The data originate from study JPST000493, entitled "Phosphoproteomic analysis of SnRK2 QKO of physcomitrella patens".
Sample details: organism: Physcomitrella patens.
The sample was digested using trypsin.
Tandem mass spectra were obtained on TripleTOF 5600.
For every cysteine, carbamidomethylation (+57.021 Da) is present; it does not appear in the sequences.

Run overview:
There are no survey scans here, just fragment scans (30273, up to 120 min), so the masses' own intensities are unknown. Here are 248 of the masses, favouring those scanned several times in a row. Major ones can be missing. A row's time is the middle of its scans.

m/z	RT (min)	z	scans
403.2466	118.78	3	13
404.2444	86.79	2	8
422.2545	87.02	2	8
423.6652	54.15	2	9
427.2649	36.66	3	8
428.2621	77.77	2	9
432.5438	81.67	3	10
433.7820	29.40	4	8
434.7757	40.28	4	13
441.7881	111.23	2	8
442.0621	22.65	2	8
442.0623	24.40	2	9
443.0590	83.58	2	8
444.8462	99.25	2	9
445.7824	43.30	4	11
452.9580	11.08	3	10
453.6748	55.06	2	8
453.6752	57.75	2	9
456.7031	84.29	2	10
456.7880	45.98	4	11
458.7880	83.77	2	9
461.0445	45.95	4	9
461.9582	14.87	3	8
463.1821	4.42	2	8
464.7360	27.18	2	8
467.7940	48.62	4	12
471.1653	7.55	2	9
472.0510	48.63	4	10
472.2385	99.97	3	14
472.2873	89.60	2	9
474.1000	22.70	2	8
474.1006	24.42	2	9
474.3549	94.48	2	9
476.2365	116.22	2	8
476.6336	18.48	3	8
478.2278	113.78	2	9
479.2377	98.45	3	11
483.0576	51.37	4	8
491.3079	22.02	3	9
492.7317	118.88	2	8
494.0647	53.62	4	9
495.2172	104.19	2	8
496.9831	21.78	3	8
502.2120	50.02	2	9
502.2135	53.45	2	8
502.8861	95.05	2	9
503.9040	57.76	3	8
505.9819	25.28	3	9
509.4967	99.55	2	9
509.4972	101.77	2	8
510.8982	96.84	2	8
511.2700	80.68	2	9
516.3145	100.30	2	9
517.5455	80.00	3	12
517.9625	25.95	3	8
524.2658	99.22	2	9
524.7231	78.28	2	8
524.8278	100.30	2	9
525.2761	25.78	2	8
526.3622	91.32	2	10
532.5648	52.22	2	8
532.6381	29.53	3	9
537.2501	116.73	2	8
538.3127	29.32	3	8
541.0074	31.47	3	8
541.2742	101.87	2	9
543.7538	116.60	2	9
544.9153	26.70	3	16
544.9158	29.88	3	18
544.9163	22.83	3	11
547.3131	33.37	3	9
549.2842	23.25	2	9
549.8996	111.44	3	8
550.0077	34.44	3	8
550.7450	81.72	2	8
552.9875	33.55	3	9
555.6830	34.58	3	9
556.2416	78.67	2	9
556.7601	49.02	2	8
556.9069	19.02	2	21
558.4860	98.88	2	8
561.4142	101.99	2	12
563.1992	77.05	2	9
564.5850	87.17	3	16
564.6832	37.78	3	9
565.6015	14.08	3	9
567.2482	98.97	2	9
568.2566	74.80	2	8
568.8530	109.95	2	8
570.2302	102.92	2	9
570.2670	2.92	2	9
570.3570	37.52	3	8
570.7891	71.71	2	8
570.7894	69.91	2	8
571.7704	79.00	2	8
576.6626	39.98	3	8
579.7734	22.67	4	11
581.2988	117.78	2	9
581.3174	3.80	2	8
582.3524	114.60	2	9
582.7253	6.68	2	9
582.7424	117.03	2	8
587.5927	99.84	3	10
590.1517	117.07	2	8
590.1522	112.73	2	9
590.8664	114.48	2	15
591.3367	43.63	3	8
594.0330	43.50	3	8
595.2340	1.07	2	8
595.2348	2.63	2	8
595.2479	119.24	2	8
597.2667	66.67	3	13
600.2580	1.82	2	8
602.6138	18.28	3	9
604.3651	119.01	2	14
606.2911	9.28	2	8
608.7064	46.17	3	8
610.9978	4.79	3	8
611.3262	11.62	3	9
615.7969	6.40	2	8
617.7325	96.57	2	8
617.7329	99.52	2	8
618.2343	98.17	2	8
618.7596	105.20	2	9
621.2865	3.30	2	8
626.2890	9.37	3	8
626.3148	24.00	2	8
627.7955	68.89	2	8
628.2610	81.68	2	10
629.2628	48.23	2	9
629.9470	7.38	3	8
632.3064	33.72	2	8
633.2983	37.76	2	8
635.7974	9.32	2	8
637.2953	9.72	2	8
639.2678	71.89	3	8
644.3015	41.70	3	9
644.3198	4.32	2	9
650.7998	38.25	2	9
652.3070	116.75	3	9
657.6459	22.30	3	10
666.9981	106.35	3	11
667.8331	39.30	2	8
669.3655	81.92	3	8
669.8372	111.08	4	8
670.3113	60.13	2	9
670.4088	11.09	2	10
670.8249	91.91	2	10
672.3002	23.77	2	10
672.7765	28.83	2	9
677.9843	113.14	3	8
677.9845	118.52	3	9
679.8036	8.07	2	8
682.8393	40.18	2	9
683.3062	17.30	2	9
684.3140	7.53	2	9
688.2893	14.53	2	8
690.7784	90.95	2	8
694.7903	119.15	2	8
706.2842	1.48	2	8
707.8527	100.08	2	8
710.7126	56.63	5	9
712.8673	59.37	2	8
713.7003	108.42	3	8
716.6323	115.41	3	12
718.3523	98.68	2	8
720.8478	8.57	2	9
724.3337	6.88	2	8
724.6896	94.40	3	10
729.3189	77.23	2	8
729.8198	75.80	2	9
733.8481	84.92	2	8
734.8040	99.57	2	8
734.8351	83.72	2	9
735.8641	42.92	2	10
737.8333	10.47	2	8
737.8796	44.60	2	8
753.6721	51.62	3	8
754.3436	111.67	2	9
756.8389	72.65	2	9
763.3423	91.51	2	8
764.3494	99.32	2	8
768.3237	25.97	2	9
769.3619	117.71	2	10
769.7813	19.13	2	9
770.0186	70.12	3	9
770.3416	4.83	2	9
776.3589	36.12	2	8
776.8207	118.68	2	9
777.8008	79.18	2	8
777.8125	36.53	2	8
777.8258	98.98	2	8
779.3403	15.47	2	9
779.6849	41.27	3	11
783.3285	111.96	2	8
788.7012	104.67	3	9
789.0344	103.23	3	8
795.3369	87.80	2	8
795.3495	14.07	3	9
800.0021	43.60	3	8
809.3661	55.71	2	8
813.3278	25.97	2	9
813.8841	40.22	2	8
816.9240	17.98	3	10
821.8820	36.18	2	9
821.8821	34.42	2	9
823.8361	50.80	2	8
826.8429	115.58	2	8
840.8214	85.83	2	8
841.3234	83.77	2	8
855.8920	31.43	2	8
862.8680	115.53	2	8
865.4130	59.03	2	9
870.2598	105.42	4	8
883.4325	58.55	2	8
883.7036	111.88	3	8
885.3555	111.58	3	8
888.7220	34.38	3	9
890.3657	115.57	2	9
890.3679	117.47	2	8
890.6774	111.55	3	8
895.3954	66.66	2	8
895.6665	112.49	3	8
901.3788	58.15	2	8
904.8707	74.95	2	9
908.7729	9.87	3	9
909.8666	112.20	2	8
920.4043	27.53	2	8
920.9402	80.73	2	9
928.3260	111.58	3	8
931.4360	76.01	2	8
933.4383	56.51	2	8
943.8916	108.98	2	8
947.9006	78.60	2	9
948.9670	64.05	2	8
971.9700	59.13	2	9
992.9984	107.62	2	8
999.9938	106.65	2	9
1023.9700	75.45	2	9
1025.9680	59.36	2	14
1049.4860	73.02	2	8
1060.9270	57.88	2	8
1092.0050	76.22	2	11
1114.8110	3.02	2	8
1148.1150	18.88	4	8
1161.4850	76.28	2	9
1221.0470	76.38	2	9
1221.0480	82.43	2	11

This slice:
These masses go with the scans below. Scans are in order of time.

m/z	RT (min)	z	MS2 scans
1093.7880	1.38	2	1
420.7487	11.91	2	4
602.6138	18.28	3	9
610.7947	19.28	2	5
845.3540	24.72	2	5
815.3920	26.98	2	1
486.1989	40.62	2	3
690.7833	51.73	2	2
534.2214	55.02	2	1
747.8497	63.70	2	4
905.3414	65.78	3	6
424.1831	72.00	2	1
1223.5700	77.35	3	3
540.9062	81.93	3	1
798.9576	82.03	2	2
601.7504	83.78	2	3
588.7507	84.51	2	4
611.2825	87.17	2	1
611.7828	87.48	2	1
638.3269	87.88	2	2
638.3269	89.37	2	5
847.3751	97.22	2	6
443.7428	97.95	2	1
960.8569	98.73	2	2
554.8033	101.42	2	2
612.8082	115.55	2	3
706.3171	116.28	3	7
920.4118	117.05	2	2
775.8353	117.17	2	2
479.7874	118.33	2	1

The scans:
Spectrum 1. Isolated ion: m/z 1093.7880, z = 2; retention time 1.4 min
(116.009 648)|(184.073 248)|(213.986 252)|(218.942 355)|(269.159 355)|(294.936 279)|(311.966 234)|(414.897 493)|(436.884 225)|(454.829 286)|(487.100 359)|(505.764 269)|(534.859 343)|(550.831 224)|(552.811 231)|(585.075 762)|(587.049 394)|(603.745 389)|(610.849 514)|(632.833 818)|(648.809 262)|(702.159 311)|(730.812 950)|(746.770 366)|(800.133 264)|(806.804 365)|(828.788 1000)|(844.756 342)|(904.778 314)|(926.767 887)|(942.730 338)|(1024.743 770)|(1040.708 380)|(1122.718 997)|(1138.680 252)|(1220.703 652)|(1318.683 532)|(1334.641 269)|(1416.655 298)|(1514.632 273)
Peak assignments: no assignments
Candidate: none found

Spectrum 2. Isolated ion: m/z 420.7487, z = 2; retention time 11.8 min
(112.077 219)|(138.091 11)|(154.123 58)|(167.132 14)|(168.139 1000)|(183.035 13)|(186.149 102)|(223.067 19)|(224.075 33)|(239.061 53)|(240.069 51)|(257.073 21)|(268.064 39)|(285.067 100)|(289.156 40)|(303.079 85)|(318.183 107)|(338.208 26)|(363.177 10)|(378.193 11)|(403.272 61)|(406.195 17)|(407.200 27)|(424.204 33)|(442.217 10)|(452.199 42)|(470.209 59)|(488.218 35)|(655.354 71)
Peak assignments: no assignments
Candidate: unassigned

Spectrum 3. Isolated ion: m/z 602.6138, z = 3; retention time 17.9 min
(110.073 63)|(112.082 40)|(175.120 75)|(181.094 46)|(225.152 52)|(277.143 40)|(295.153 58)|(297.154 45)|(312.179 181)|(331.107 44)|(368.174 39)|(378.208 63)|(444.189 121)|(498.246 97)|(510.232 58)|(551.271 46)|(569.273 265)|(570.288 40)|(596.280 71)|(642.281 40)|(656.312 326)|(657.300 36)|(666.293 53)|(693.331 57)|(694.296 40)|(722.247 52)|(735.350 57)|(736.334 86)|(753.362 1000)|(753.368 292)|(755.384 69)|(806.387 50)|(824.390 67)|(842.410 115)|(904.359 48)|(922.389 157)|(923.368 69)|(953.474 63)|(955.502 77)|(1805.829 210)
Peak assignments:
- y1, 175.12
- y2, 312.18
- y4, 498.25
- y5, 569.27
- y6, 656.31
- y7, 753.36
- y9, 953.47
- y2-NH3, 295.15
- y5-H2O, 551.27
- y7-H2O, 735.35
- y7-NH3, 736.33
- y7-H2O++, 368.17
- b3-H3PO4, 297.15
- b4-H3PO4, 444.19
- b6-H3PO4, 642.28
- b6-H2O, 722.25
- b7-H3PO4, 755.38
- b8-H3PO4, 842.41
- b8-H2O, 922.39
- b8-NH3, 923.37
- b9-H3PO4, 955.50
- precursor, 1805.83
- immonium H, 110.07
Candidate: LNS[Phospho]M[Oxidation]PTLSIPSAGEHR
P(correct): 90%
Alternative assignments: LNSM[Oxidation]PT[Phospho]LSIPSAGEHR, 5%
The site of the modification is ambiguous.

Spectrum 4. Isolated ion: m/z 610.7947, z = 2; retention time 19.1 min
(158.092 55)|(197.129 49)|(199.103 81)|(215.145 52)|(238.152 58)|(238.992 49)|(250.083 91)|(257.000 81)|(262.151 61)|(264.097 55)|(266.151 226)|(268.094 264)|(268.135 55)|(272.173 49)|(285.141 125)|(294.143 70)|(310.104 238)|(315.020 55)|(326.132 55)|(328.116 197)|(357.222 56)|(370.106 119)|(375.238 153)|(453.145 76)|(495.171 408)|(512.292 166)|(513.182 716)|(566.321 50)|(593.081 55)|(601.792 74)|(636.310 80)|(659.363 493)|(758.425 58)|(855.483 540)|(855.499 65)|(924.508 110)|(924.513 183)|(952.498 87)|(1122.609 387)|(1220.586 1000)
Peak assignments:
- y2, 262.15
- y3, 375.24
- y4, 512.29
- y5, 659.36
- y6, 758.43
- y7, 855.48
- y1-NH3, 158.09
- y3-H2O, 357.22
- y8-H3PO4, 924.51
- precursor-H2O++, 601.79
- precursor, 1220.59
Candidate: TPS[Phospho]PVFHLSR
P(correct): 85%
Alternative assignments: T[Phospho]PSPVFHLSR, 10%
The site of the modification is ambiguous.

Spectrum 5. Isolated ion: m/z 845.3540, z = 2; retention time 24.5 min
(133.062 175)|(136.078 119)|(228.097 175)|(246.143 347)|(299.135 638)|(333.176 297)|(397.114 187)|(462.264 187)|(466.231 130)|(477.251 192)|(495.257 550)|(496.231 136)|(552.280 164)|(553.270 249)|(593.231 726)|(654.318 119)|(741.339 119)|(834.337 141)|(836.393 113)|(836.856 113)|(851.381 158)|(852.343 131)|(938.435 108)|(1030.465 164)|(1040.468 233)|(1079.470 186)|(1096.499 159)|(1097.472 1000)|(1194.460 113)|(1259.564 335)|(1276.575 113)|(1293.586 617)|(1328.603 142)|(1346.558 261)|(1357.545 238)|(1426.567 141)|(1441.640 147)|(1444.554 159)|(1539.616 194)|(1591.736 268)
Peak assignments:
- y1, 133.06
- y2, 246.14
- y3, 333.18
- y4, 496.23
- y5, 553.27
- y6, 654.32
- y7, 741.34
- y10, 1040.47
- y11, 1097.47
- y13, 1293.59
- b4, 397.11
- b6, 593.23
- b13, 1194.46
- b14, 1357.55
- b15, 1444.55
- y11-H2O, 1079.47
- y13-NH3, 1276.58
- b3-H3PO4, 228.10
- b4-H3PO4, 299.14
- b6-H3PO4, 495.26
- b7-H3PO4, 552.28
- b10-H3PO4, 851.38
- b11-H3PO4, 938.44
- b13-H3PO4, 1096.50
- b14-H3PO4, 1259.56
- b15-H2O, 1426.57
- b16-H2O, 1539.62
- precursor-NH3++, 836.86
- internal PVGPD, 466.23
- immonium Y, 136.08
Candidate: T[Phospho]GSAPVGPDSSTGYSLN
P(correct): 60%
Alternative assignments: TGS[Phospho]APVGPDSSTGYSLN, 35%
The site of the modification is ambiguous.

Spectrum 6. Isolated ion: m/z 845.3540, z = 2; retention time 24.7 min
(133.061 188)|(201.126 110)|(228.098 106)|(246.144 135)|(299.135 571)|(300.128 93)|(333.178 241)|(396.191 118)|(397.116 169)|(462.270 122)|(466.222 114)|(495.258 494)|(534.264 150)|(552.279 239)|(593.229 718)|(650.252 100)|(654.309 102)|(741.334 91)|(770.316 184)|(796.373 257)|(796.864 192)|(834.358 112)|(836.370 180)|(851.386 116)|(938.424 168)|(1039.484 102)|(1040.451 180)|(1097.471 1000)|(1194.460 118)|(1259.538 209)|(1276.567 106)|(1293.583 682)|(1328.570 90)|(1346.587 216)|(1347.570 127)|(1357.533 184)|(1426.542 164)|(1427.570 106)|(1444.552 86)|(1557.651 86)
Peak assignments:
- y1, 133.06
- y2, 246.14
- y3, 333.18
- y6, 654.31
- y7, 741.33
- y10, 1040.45
- y11, 1097.47
- y13, 1293.58
- b4, 397.12
- b6, 593.23
- b7, 650.25
- b13, 1194.46
- b14, 1357.53
- b15, 1444.55
- b16, 1557.65
- y13-NH3, 1276.57
- b3-H3PO4, 228.10
- b4-H3PO4, 299.14
- b5-H3PO4, 396.19
- b6-H3PO4, 495.26
- b7-H3PO4, 552.28
- b10-H3PO4, 851.39
- b11-H3PO4, 938.42
- b12-H3PO4, 1039.48
- b14-H3PO4, 1259.54
- b15-H3PO4, 1346.59
- b15-H2O, 1426.54
- precursor-H3PO4++, 796.37
Candidate: T[Phospho]GSAPVGPDSSTGYSLN
P(correct): 75%
Alternative assignments: TGS[Phospho]APVGPDSSTGYSLN, 20%
The site of the modification is ambiguous.

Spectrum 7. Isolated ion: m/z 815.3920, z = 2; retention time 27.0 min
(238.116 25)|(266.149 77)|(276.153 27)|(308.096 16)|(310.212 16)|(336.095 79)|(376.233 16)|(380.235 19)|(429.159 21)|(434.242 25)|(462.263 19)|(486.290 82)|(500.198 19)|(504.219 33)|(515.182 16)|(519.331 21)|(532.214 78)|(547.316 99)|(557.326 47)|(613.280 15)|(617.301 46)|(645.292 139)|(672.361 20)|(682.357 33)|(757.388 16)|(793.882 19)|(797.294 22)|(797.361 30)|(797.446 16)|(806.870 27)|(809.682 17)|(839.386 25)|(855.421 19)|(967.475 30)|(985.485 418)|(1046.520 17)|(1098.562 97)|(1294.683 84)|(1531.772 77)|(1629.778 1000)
Peak assignments:
- y2, 276.15
- y4, 486.29
- y5, 557.33
- y6, 672.36
- y9, 985.49
- y10, 1098.56
- y12, 1294.68
- b3, 336.10
- b5, 532.21
- b6, 645.29
- y9-H2O, 967.48
- y13-H3PO4++, 682.36
- b3-H3PO4, 238.12
- b5-H3PO4, 434.24
- b6-H3PO4, 547.32
- b11-H3PO4, 1046.52
- a3, 308.10
- a5, 504.22
- a6, 617.30
- precursor-NH3++, 806.87
- precursor, 1629.78
- internal PVI, 310.21
- internal PTDD, 429.16
- internal PTDDA, 500.20
Candidate: PAS[Phospho]PVIPTDDAPLEK
P(correct): 99%

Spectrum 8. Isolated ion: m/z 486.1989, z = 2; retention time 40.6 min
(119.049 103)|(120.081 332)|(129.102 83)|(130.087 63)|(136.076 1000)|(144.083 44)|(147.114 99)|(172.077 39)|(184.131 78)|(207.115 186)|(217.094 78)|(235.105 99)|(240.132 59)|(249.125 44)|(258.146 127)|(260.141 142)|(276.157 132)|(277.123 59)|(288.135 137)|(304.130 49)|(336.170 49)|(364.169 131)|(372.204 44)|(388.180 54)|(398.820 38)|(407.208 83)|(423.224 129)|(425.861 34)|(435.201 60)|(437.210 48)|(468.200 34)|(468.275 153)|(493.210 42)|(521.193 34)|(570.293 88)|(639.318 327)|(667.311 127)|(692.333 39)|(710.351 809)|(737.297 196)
Peak assignments:
- y1, 147.11
- y2, 276.16
- y3, 423.22
- y4, 570.29
- y5, 737.30
- b2, 235.11
- y1-H2O, 129.10
- y1-NH3, 130.09
- y2-H2O, 258.15
- y5-H3PO4, 639.32
- y6-H3PO4, 710.35
- b2-H2O, 217.09
- b3-H3PO4, 304.13
- a2, 207.12
- precursor-H3PO4++, 437.21
- immonium F, 120.08
- immonium Y, 136.08
Candidate: YAS[Phospho]FFEK
P(correct): 99%

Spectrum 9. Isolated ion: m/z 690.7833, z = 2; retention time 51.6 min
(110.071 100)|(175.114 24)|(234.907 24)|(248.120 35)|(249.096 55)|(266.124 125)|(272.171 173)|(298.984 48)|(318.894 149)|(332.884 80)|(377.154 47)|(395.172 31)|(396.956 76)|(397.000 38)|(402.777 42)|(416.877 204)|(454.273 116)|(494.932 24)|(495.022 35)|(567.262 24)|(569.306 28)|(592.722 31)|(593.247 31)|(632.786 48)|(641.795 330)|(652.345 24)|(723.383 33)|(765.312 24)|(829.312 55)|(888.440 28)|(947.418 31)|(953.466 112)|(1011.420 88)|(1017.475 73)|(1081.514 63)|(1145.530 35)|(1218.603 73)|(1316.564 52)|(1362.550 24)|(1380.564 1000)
Peak assignments:
- y2, 272.17
- b2, 266.12
- b7, 829.31
- y4-H3PO4, 454.27
- y5-H3PO4, 569.31
- y10-H3PO4, 1145.53
- b2-NH3, 249.10
- b3-H2O, 377.15
- b7-CH4SO, 765.31
- b9-H3PO4, 1011.42
- precursor-H3PO4++, 641.80
- precursor, 1380.56
- immonium H, 110.07
Candidate: HQETAM[Oxidation]DIS[Phospho]PR
P(correct): 99%

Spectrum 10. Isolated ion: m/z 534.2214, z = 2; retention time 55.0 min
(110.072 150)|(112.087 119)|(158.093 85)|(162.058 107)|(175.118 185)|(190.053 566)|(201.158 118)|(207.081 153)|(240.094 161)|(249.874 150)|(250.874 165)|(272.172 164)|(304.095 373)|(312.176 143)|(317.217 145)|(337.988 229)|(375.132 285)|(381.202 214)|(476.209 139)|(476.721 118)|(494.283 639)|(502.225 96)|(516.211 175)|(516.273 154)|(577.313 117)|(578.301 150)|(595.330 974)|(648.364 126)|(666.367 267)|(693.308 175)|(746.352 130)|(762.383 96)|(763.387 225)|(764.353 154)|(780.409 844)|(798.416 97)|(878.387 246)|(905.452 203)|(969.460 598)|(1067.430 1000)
Peak assignments:
- y1, 175.12
- y2, 312.18
- y5, 693.31
- y6, 764.35
- y7, 878.39
- b1, 190.05
- b2, 304.10
- b3, 375.13
- y1-NH3, 158.09
- y3-H3PO4, 381.20
- y4-H3PO4, 494.28
- y5-H3PO4, 595.33
- y6-H3PO4, 666.37
- y7-H3PO4, 780.41
- a1, 162.06
- precursor, 1067.43
- immonium H, 110.07
- immonium R-NH3, 112.09
Candidate: [Acetyl]-M[Oxidation]NATLS[Phospho]HR
P(correct): 99%

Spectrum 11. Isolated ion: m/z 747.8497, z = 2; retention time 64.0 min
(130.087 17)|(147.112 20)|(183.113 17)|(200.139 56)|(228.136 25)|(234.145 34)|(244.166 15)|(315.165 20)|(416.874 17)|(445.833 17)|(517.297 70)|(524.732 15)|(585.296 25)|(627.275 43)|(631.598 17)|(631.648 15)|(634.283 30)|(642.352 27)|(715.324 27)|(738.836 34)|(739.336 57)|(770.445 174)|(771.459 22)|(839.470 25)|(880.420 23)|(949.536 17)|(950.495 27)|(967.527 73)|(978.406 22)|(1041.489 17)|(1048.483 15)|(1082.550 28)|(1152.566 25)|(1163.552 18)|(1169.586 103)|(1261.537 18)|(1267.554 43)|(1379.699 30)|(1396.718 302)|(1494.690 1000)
Peak assignments:
- y1, 147.11
- y2, 234.15
- y5, 517.30
- y7, 770.45
- y11, 1267.55
- y11++, 634.28
- b2, 228.14
- b3, 315.17
- b8, 978.41
- b11, 1261.54
- y1-NH3, 130.09
- y8-H3PO4, 839.47
- y9-H3PO4, 967.53
- y9-NH3, 1048.48
- y10-H3PO4, 1082.55
- y11-H3PO4, 1169.59
- y11-H3PO4++, 585.30
- b6-H3PO4, 627.28
- b8-H3PO4, 880.42
- a2, 200.14
- precursor-H2O++, 738.84
- precursor-NH3++, 739.34
- precursor, 1494.69
Candidate: NLSDQS[Phospho]PRPSVSK
P(correct): 99%

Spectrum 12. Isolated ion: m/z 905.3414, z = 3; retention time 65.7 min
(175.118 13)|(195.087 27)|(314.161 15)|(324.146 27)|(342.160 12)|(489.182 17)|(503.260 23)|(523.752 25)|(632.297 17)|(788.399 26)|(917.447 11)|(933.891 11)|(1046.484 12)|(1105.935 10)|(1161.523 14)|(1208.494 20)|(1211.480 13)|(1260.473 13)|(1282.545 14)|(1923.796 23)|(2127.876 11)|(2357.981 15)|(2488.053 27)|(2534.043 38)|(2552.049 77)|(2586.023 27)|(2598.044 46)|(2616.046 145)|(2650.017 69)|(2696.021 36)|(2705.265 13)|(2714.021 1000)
Peak assignments:
- y1, 175.12
- y5, 503.26
- y6, 632.30
- y7, 788.40
- y8, 917.45
- y9, 1046.48
- y9++, 523.75
- y10, 1161.52
- y24++, 1260.47
- b2, 195.09
- b3, 342.16
- b4, 489.18
- y19-H3PO4++, 933.89
- y20-H3PO4, 1923.80
- y22-H3PO4, 2127.88
- y24-H3PO4++, 1211.48
- b3-H2O, 324.15
- a3, 314.16
- precursor, 2714.02
Candidate: HGFM[Oxidation]GM[Oxidation]GGGSSSSS[Phospho]SSDEEREGAAER
P(correct): 15%
Alternative assignments: HGFM[Oxidation]GM[Oxidation]GGGSSS[Phospho]SSSSDEEREGAAER, 15%; HGFM[Oxidation]GM[Oxidation]GGGS[Phospho]SSSSSSDEEREGAAER, 15%; HGFM[Oxidation]GM[Oxidation]GGGSS[Phospho]SSSSSDEEREGAAER, 15%; none of these, 40%
The site of the modification is ambiguous.

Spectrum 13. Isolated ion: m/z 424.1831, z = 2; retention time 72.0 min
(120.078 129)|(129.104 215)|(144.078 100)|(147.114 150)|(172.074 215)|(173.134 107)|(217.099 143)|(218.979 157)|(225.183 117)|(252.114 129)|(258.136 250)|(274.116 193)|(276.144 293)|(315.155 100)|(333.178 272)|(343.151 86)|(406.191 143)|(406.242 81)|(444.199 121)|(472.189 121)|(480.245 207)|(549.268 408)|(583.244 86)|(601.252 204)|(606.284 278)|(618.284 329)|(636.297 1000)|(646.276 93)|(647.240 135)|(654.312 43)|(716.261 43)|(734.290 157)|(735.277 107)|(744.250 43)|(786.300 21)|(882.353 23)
Peak assignments:
- y1, 147.11
- y3, 333.18
- y4, 480.25
- y5, 647.24
- y6, 734.29
- y1-H2O, 129.10
- y5-H3PO4, 549.27
- y6-H3PO4, 636.30
- y6-H2O, 716.26
- immonium F, 120.08
Candidate: LSS[Phospho]FGEK
P(correct): 95%

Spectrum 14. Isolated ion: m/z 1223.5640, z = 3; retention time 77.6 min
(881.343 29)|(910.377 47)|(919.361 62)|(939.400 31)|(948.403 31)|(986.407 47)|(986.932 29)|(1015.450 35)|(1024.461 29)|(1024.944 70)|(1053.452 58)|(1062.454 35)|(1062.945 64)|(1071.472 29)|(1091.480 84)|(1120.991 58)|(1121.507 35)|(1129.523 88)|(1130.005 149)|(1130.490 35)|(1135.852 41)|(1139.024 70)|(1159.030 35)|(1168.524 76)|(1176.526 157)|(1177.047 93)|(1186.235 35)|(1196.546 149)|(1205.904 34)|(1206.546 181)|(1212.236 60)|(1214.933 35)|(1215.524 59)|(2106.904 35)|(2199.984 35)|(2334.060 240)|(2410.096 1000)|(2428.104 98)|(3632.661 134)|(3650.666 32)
Peak assignments: no assignments
Candidate: unassigned

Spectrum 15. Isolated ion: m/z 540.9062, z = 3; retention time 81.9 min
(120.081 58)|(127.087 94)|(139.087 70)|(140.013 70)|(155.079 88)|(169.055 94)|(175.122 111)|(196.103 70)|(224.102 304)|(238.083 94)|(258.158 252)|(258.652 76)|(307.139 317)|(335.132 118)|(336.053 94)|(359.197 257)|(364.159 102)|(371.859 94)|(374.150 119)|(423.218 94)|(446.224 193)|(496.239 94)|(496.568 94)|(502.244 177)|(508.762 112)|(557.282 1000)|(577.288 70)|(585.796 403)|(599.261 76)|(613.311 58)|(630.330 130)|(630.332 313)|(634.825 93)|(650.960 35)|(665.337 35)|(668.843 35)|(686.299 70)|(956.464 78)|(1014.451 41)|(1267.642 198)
Peak assignments:
- y1, 175.12
- y3, 359.20
- y4++, 258.16
- y5, 630.33
- y9++, 508.76
- y10++, 557.28
- y11++, 585.80
- y12, 1267.64
- y12+++, 423.22
- y5-NH3, 613.31
- y11-NH3++, 577.29
- y13-H3PO4++, 668.84
- b3-H2O, 336.05
Candidate: EGS[Phospho]PGPGTLDDRPSR
P(correct): 99%

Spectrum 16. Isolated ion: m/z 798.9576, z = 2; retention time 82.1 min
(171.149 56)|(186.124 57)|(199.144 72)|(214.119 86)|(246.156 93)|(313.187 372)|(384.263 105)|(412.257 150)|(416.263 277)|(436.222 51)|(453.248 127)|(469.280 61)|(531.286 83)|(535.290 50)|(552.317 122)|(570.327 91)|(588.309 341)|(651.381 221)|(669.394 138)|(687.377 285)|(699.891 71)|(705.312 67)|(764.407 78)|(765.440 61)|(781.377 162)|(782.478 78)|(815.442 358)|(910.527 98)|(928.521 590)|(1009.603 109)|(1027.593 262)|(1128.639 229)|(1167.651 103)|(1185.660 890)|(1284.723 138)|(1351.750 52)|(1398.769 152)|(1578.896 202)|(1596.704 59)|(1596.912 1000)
Peak assignments:
- y2, 246.16
- y4, 416.26
- y5, 531.29
- y6, 588.31
- y7, 687.38
- y8, 815.44
- y9, 928.52
- y10, 1027.59
- y11, 1128.64
- y12, 1185.66
- y13, 1284.72
- y14, 1398.77
- y14++, 699.89
- b2, 199.14
- b3, 313.19
- b4, 412.26
- b5, 469.28
- b6, 570.33
- b7, 669.39
- b8, 782.48
- b9, 910.53
- b10, 1009.60
- b14, 1351.75
- y12-H2O, 1167.65
- b6-H2O, 552.32
- b7-H2O, 651.38
- b8-NH3, 765.44
- a2, 171.15
- a4, 384.26
- precursor, 1596.91
- internal VN-CO, 186.12
- internal VN, 214.12
Candidate: VVNVGTVLQVGDGIAR
P(correct): 99%

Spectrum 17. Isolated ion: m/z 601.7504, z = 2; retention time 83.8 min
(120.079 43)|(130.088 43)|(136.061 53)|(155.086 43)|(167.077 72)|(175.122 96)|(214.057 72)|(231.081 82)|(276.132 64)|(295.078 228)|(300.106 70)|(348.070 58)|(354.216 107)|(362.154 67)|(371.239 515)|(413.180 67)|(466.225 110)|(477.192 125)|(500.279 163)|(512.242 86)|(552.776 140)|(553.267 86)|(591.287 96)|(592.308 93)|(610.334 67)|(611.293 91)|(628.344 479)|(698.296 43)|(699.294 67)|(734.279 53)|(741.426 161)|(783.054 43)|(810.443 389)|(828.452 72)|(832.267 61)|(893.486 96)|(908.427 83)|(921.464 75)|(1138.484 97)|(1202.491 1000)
Peak assignments:
- y1, 175.12
- y3, 371.24
- y4, 500.28
- y5, 628.34
- y6, 741.43
- y7, 908.43
- b2, 295.08
- b6, 832.27
- y3-NH3, 354.22
- y5-H2O, 610.33
- y7-H3PO4, 810.44
- b2-CH4SO, 231.08
- b4-H3PO4, 477.19
- b6-H3PO4, 734.28
- precursor, 1202.49
Candidate: M[Oxidation]M[Oxidation]S[Phospho]IQEPVR
P(correct): 99%

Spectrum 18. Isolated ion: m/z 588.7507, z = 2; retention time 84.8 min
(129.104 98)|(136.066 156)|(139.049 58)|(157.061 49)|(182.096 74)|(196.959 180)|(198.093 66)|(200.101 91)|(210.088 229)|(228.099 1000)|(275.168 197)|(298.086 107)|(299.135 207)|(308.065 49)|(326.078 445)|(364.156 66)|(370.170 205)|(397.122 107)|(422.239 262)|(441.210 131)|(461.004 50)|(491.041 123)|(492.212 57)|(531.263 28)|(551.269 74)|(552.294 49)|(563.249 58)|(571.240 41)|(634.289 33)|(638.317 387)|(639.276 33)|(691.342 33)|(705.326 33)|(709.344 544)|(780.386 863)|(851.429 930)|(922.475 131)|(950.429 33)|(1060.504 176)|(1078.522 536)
Peak assignments:
- y3, 275.17
- y4, 422.24
- y6, 638.32
- y7, 709.34
- y8, 780.39
- y9, 851.43
- y10, 922.48
- b3, 326.08
- y1-H2O, 129.10
- y7-H2O, 691.34
- b2-H3PO4, 157.06
- b3-H3PO4, 228.10
- b3-H2O, 308.07
- b4-H3PO4, 299.14
- b5-H3PO4, 370.17
- b6-H3PO4, 441.21
Candidate: S[Phospho]SAAAASEFGAK
P(correct): 65%
Alternative assignments: SS[Phospho]AAAASEFGAK, 35%
The site of the modification is ambiguous.

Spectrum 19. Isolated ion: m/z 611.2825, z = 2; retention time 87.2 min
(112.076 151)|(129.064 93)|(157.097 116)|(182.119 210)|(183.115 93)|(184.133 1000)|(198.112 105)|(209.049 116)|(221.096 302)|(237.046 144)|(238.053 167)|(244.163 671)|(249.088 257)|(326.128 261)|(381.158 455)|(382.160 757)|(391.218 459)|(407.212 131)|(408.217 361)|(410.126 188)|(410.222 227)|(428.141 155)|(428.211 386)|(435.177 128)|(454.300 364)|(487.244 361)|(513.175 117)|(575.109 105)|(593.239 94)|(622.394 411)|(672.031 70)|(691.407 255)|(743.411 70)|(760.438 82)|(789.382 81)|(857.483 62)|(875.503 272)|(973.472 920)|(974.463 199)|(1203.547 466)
Peak assignments:
- y2, 244.16
- y4, 454.30
- y6, 622.39
- y7, 789.38
- y9, 973.47
- y9++, 487.24
- b2, 249.09
- y7-H3PO4, 691.41
- y9-H3PO4, 875.50
- a2, 221.10
Candidate: M[Oxidation]TPSS[Phospho]PAPLPK
P(correct): 98%

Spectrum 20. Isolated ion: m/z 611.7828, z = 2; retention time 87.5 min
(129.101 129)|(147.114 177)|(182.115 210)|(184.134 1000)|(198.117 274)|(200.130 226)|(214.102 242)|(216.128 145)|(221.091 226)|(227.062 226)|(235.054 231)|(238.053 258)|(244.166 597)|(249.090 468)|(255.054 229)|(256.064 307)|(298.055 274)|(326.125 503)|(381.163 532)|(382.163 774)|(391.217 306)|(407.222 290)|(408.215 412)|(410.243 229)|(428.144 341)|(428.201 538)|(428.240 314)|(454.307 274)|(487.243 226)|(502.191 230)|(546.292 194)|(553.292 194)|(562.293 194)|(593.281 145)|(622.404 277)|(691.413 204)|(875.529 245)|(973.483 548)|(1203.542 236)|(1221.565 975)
Peak assignments:
- y1, 147.11
- y2, 244.17
- y4, 454.31
- y6, 622.40
- y9, 973.48
- y9++, 487.24
- b2, 249.09
- y7-H3PO4, 691.41
- b5-H3PO4, 502.19
- precursor-H3PO4++, 562.29
- precursor, 1221.57
Candidate: M[Oxidation]TPSS[Phospho]PAPLPK picked at isotope +1
P(correct): 60%
Alternative assignments: M[Oxidation]TPS[Phospho]SPAPLPK picked at isotope +1, 5%; none of these, 35%
The site of the modification is ambiguous.

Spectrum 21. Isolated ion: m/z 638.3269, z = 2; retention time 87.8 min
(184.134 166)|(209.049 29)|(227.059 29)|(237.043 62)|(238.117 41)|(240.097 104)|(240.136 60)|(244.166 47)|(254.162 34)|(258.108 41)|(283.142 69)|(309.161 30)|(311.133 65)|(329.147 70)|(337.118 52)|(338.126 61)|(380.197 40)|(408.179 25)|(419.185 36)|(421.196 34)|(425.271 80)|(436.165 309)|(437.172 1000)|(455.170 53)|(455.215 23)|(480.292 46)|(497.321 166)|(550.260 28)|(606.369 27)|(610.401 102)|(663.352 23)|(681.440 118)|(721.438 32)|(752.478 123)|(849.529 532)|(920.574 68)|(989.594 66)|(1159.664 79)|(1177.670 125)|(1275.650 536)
Peak assignments:
- y2, 244.17
- y4, 497.32
- y5, 610.40
- y6, 681.44
- y7, 752.48
- y8, 849.53
- y8++, 425.27
- y9, 920.57
- y4-NH3, 480.29
- y10-H3PO4, 989.59
- b3-H3PO4, 258.11
- b4-H3PO4, 329.15
- precursor, 1275.65
- internal APA, 240.14
- internal PAALPR, 606.37
Candidate: STS[Phospho]APAALPRPK
P(correct): 45%
Alternative assignments: S[Phospho]TSAPAALPRPK, 30%; ST[Phospho]SAPAALPRPK, 20%
The site of the modification is ambiguous.

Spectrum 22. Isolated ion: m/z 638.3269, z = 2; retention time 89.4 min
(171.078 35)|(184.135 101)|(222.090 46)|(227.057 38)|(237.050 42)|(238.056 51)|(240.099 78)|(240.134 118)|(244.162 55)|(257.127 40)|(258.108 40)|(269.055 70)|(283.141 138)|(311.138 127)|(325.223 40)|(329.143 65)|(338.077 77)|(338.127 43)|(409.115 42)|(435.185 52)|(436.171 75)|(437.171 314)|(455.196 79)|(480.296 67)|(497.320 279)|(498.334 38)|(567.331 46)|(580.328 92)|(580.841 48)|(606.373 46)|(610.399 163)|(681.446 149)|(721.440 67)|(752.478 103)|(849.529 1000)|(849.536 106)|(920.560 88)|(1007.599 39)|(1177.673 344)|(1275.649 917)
Peak assignments:
- y2, 244.16
- y4, 497.32
- y5, 610.40
- y6, 681.45
- y7, 752.48
- y8, 849.53
- y9, 920.56
- y10, 1007.60
- b2, 269.06
- y4-NH3, 480.30
- b2-H3PO4, 171.08
- b3-H3PO4, 258.11
- b3-H2O, 338.08
- b4-H3PO4, 329.14
- b4-H2O, 409.12
- precursor, 1275.65
- internal APA, 240.13
- internal PAALPR, 606.37
Candidate: S[Phospho]TSAPAALPRPK
P(correct): 65%
Alternative assignments: ST[Phospho]SAPAALPRPK, 35%
The site of the modification is ambiguous.

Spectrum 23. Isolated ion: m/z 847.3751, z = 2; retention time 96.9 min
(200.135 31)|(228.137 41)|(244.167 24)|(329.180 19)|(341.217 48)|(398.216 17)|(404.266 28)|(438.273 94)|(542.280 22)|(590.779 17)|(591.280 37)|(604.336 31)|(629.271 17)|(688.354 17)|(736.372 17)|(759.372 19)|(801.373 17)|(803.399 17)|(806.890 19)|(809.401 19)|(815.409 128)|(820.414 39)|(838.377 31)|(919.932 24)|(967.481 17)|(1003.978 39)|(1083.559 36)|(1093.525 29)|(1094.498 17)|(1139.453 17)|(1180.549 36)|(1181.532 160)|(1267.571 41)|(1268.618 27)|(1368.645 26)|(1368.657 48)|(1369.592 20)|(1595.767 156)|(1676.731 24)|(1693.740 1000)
Peak assignments:
- y3, 404.27
- y5, 604.34
- y7, 820.41
- y8, 967.48
- b2, 228.14
- b3, 329.18
- y7-NH3, 803.40
- y10-H2O, 1093.53
- y10-NH3, 1094.50
- y11-H3PO4, 1180.55
- y11-H3PO4++, 590.78
- y12-H3PO4, 1267.57
- y13-H3PO4, 1368.65
- a2, 200.14
- precursor-H2O++, 838.38
- precursor, 1693.74
Candidate: NLTSS[Phospho]GSFSEAETRK
P(correct): 60%
Alternative assignments: NLTSSGS[Phospho]FSEAETRK, 35%
The site of the modification is ambiguous.

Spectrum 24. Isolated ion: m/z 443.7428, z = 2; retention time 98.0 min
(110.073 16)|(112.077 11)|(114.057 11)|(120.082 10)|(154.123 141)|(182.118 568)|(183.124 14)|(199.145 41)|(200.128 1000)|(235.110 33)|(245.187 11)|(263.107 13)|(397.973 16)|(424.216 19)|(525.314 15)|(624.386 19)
Peak assignments:
- y5, 525.31
- y6, 624.39
- b2, 263.11
- a2, 235.11
- immonium H, 110.07
- immonium F, 120.08
Candidate: DFVAGLHK
P(correct): 90%

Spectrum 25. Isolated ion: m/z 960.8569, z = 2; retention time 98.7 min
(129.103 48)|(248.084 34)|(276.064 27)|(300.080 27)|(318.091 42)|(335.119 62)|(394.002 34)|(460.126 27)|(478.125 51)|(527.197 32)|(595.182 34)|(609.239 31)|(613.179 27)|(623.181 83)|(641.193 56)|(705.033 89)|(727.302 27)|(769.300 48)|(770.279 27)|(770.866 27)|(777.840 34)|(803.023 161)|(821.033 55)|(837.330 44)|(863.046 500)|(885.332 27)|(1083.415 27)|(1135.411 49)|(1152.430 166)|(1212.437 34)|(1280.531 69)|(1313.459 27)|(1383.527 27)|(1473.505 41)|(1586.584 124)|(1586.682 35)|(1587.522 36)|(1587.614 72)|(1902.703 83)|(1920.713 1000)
Peak assignments:
- y2, 248.08
- y3, 335.12
- y10, 1152.43
- y11, 1280.53
- b2, 276.06
- b4, 478.13
- b5, 641.19
- b10, 1212.44
- b11, 1313.46
- b12, 1473.51
- b13, 1586.58
- b14++, 837.33
- y3-NH3, 318.09
- y10-NH3, 1135.41
- b5-H2O, 623.18
- b15-H2O++, 885.33
- precursor, 1920.71
Candidate: DCDSYKPGCETCISND
P(correct): 99%

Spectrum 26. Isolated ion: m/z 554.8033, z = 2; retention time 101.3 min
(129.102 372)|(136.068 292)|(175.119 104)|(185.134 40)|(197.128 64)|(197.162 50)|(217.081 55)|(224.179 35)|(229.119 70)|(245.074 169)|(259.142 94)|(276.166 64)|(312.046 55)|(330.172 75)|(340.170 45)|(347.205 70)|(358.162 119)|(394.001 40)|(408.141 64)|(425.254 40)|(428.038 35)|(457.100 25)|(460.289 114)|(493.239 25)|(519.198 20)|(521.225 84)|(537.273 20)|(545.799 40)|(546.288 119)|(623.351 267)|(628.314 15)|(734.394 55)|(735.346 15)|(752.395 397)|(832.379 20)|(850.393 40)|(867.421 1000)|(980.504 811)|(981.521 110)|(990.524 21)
Peak assignments:
- y1, 175.12
- y2, 276.17
- y3, 347.21
- y4, 460.29
- y5, 623.35
- y6, 752.40
- y7, 867.42
- y8, 980.50
- y2-NH3, 259.14
- y7-NH3, 850.39
- b2-H2O, 224.18
- precursor-H2O++, 545.80
- precursor-NH3++, 546.29
- internal LD, 229.12
- internal LDE, 358.16
- internal DEY, 408.14
- internal LDEY, 521.23
Candidate: KLDEYLATR
P(correct): 99%

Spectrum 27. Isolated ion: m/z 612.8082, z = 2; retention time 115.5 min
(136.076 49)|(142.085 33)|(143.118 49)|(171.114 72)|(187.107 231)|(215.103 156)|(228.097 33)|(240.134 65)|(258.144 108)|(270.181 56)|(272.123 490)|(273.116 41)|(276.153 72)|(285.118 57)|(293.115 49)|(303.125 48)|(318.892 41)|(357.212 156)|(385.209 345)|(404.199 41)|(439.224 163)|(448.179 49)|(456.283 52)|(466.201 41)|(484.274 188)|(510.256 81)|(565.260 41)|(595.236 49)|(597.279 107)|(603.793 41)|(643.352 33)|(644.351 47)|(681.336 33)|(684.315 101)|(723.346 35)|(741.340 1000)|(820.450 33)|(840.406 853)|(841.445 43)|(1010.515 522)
Peak assignments:
- y2, 276.15
- y3, 439.22
- y4, 510.26
- y5, 597.28
- y6, 684.32
- y7, 741.34
- y8, 840.41
- y10, 1010.52
- b2, 215.10
- b3, 272.12
- b4, 385.21
- b5, 484.27
- y2-H2O, 258.14
- a2, 187.11
- a4, 357.21
- a5, 456.28
- precursor-H2O++, 603.79
- internal GL-CO, 143.12
- internal GL, 171.11
- internal VGL, 270.18
- immonium Y, 136.08
Candidate: DVGLVGSSAYEK
P(correct): 99%

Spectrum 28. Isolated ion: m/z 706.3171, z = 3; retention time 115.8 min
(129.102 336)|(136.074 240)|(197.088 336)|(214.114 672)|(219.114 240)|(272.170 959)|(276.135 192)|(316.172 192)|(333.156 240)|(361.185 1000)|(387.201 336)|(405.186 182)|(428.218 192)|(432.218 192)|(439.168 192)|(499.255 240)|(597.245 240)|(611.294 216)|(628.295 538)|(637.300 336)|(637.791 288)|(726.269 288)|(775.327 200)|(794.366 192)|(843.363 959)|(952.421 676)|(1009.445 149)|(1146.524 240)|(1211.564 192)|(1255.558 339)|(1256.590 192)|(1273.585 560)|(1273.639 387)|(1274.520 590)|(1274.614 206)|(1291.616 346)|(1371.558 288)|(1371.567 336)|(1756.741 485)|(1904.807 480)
Peak assignments:
- y2, 272.17
- y3, 439.17
- y5, 597.25
- y6, 726.27
- y11, 1274.52
- y12, 1371.56
- y15++, 843.36
- y16, 1756.74
- y17++, 952.42
- y18++, 1009.45
- b3, 361.19
- b4, 432.22
- y4-H3PO4, 428.22
- y5-H3PO4, 499.26
- y6-H3PO4, 628.30
- y12-H3PO4, 1273.59
- y12-H3PO4++, 637.30
- y15-H3PO4++, 794.37
- b2-NH3, 197.09
- b12-NH3, 1211.56
- internal FA, 219.11
- internal FAG, 276.14
- internal NFA, 333.16
- immonium Y, 136.07
Candidate: VNFAGEKPPSSNYEASS[Phospho]PR
P(correct): 98%

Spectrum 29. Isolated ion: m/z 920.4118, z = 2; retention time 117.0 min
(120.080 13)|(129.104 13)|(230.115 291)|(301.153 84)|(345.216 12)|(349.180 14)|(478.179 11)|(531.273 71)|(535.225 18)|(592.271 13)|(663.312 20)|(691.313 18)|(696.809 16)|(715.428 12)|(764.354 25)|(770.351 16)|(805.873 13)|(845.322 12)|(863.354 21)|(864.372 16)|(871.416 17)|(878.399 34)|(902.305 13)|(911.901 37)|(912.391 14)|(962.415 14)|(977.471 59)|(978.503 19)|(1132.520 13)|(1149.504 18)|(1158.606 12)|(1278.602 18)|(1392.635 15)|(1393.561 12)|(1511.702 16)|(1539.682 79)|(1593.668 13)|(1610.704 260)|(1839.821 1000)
Peak assignments:
- y2, 230.12
- y3, 301.15
- y7, 691.31
- y9, 863.35
- y10, 962.42
- b3, 349.18
- b5, 592.27
- b6, 663.31
- b7, 764.35
- b8, 878.40
- b9, 977.47
- b11, 1149.50
- b14++, 696.81
- b15, 1539.68
- b15++, 770.35
- b16, 1610.70
- b16++, 805.87
- b16-NH3, 1593.67
- precursor-NH3++, 911.90
- precursor, 1839.82
- immonium F, 120.08
Candidate: KYGQDATNVGDEGGFAPN
P(correct): 99%

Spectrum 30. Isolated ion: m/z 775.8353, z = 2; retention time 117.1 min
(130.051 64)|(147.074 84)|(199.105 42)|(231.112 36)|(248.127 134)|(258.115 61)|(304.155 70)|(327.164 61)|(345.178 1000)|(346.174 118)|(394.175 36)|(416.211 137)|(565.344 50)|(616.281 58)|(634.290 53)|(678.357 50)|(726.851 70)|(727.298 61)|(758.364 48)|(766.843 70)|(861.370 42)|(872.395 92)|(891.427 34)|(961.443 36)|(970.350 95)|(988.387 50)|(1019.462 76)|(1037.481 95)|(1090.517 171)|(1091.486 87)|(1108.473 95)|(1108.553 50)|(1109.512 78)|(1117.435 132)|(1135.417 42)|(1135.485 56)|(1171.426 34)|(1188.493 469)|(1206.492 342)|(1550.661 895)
Peak assignments:
- y1, 147.07
- y2, 248.13
- y3, 345.18
- y4, 416.21
- b8, 988.39
- b10, 1206.49
- y1-NH3, 130.05
- y3-H2O, 327.16
- b6-H3PO4, 634.29
- b9-H3PO4, 1037.48
- b9-H2O, 1117.44
- b10-H2O, 1188.49
- precursor-H3PO4++, 726.85
- precursor-H2O++, 766.84
- precursor, 1550.66
Candidate: EGS[Phospho]QLHQQFAPTQ
P(correct): 99%

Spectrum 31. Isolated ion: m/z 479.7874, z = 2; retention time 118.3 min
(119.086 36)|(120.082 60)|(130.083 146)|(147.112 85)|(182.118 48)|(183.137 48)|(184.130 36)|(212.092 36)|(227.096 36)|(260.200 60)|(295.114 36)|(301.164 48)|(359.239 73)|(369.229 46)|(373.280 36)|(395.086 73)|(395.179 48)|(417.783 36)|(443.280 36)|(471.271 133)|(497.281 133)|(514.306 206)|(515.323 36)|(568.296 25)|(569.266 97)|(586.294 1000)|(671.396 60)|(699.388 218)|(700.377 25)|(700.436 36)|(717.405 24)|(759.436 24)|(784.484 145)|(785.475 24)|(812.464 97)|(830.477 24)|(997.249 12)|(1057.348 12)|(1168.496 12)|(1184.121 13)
Peak assignments:
- y1, 147.11
- y2, 260.20
- y3, 373.28
- b3, 301.16
- b5, 471.27
- b6, 586.29
- b7, 699.39
- b8, 812.46
- b6-NH3, 569.27
Candidate: RSGLGDILK
P(correct): 98%

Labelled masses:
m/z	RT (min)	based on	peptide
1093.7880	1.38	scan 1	unknown
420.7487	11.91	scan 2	unknown
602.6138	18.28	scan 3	LNS[Phospho]M[Oxidation]PTLSIPSAGEHR (site uncertain)
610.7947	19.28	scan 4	TPS[Phospho]PVFHLSR (site uncertain)
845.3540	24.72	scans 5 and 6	T[Phospho]GSAPVGPDSSTGYSLN (site uncertain)
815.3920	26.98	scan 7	PAS[Phospho]PVIPTDDAPLEK
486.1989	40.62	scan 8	YAS[Phospho]FFEK
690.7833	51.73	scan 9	HQETAM[Oxidation]DIS[Phospho]PR
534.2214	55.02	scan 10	[Acetyl]-M[Oxidation]NATLS[Phospho]HR
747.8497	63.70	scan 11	NLSDQS[Phospho]PRPSVSK
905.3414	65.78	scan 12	HGFM[Oxidation]GM[Oxidation]GGGSSSSS[Phospho]SSDEEREGAAER (only a guess)
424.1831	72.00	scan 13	LSS[Phospho]FGEK
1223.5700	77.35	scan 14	unknown
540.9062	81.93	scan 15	EGS[Phospho]PGPGTLDDRPSR
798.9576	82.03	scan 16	VVNVGTVLQVGDGIAR
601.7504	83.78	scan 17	M[Oxidation]M[Oxidation]S[Phospho]IQEPVR
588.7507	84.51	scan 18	S[Phospho]SAAAASEFGAK (site uncertain)
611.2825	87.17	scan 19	M[Oxidation]TPSS[Phospho]PAPLPK
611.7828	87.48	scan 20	M[Oxidation]TPSS[Phospho]PAPLPK picked at isotope +1 (uncertain)
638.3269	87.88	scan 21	STS[Phospho]APAALPRPK (site uncertain)
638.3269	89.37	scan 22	S[Phospho]TSAPAALPRPK (site uncertain)
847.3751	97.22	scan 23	NLTSS[Phospho]GSFSEAETRK (site uncertain)
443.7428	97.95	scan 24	DFVAGLHK
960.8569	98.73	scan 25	DCDSYKPGCETCISND
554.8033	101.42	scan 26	KLDEYLATR
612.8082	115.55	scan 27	DVGLVGSSAYEK
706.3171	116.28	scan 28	VNFAGEKPPSSNYEASS[Phospho]PR
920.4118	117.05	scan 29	KYGQDATNVGDEGGFAPN
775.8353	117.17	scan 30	EGS[Phospho]QLHQQFAPTQ
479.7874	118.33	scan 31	RSGLGDILK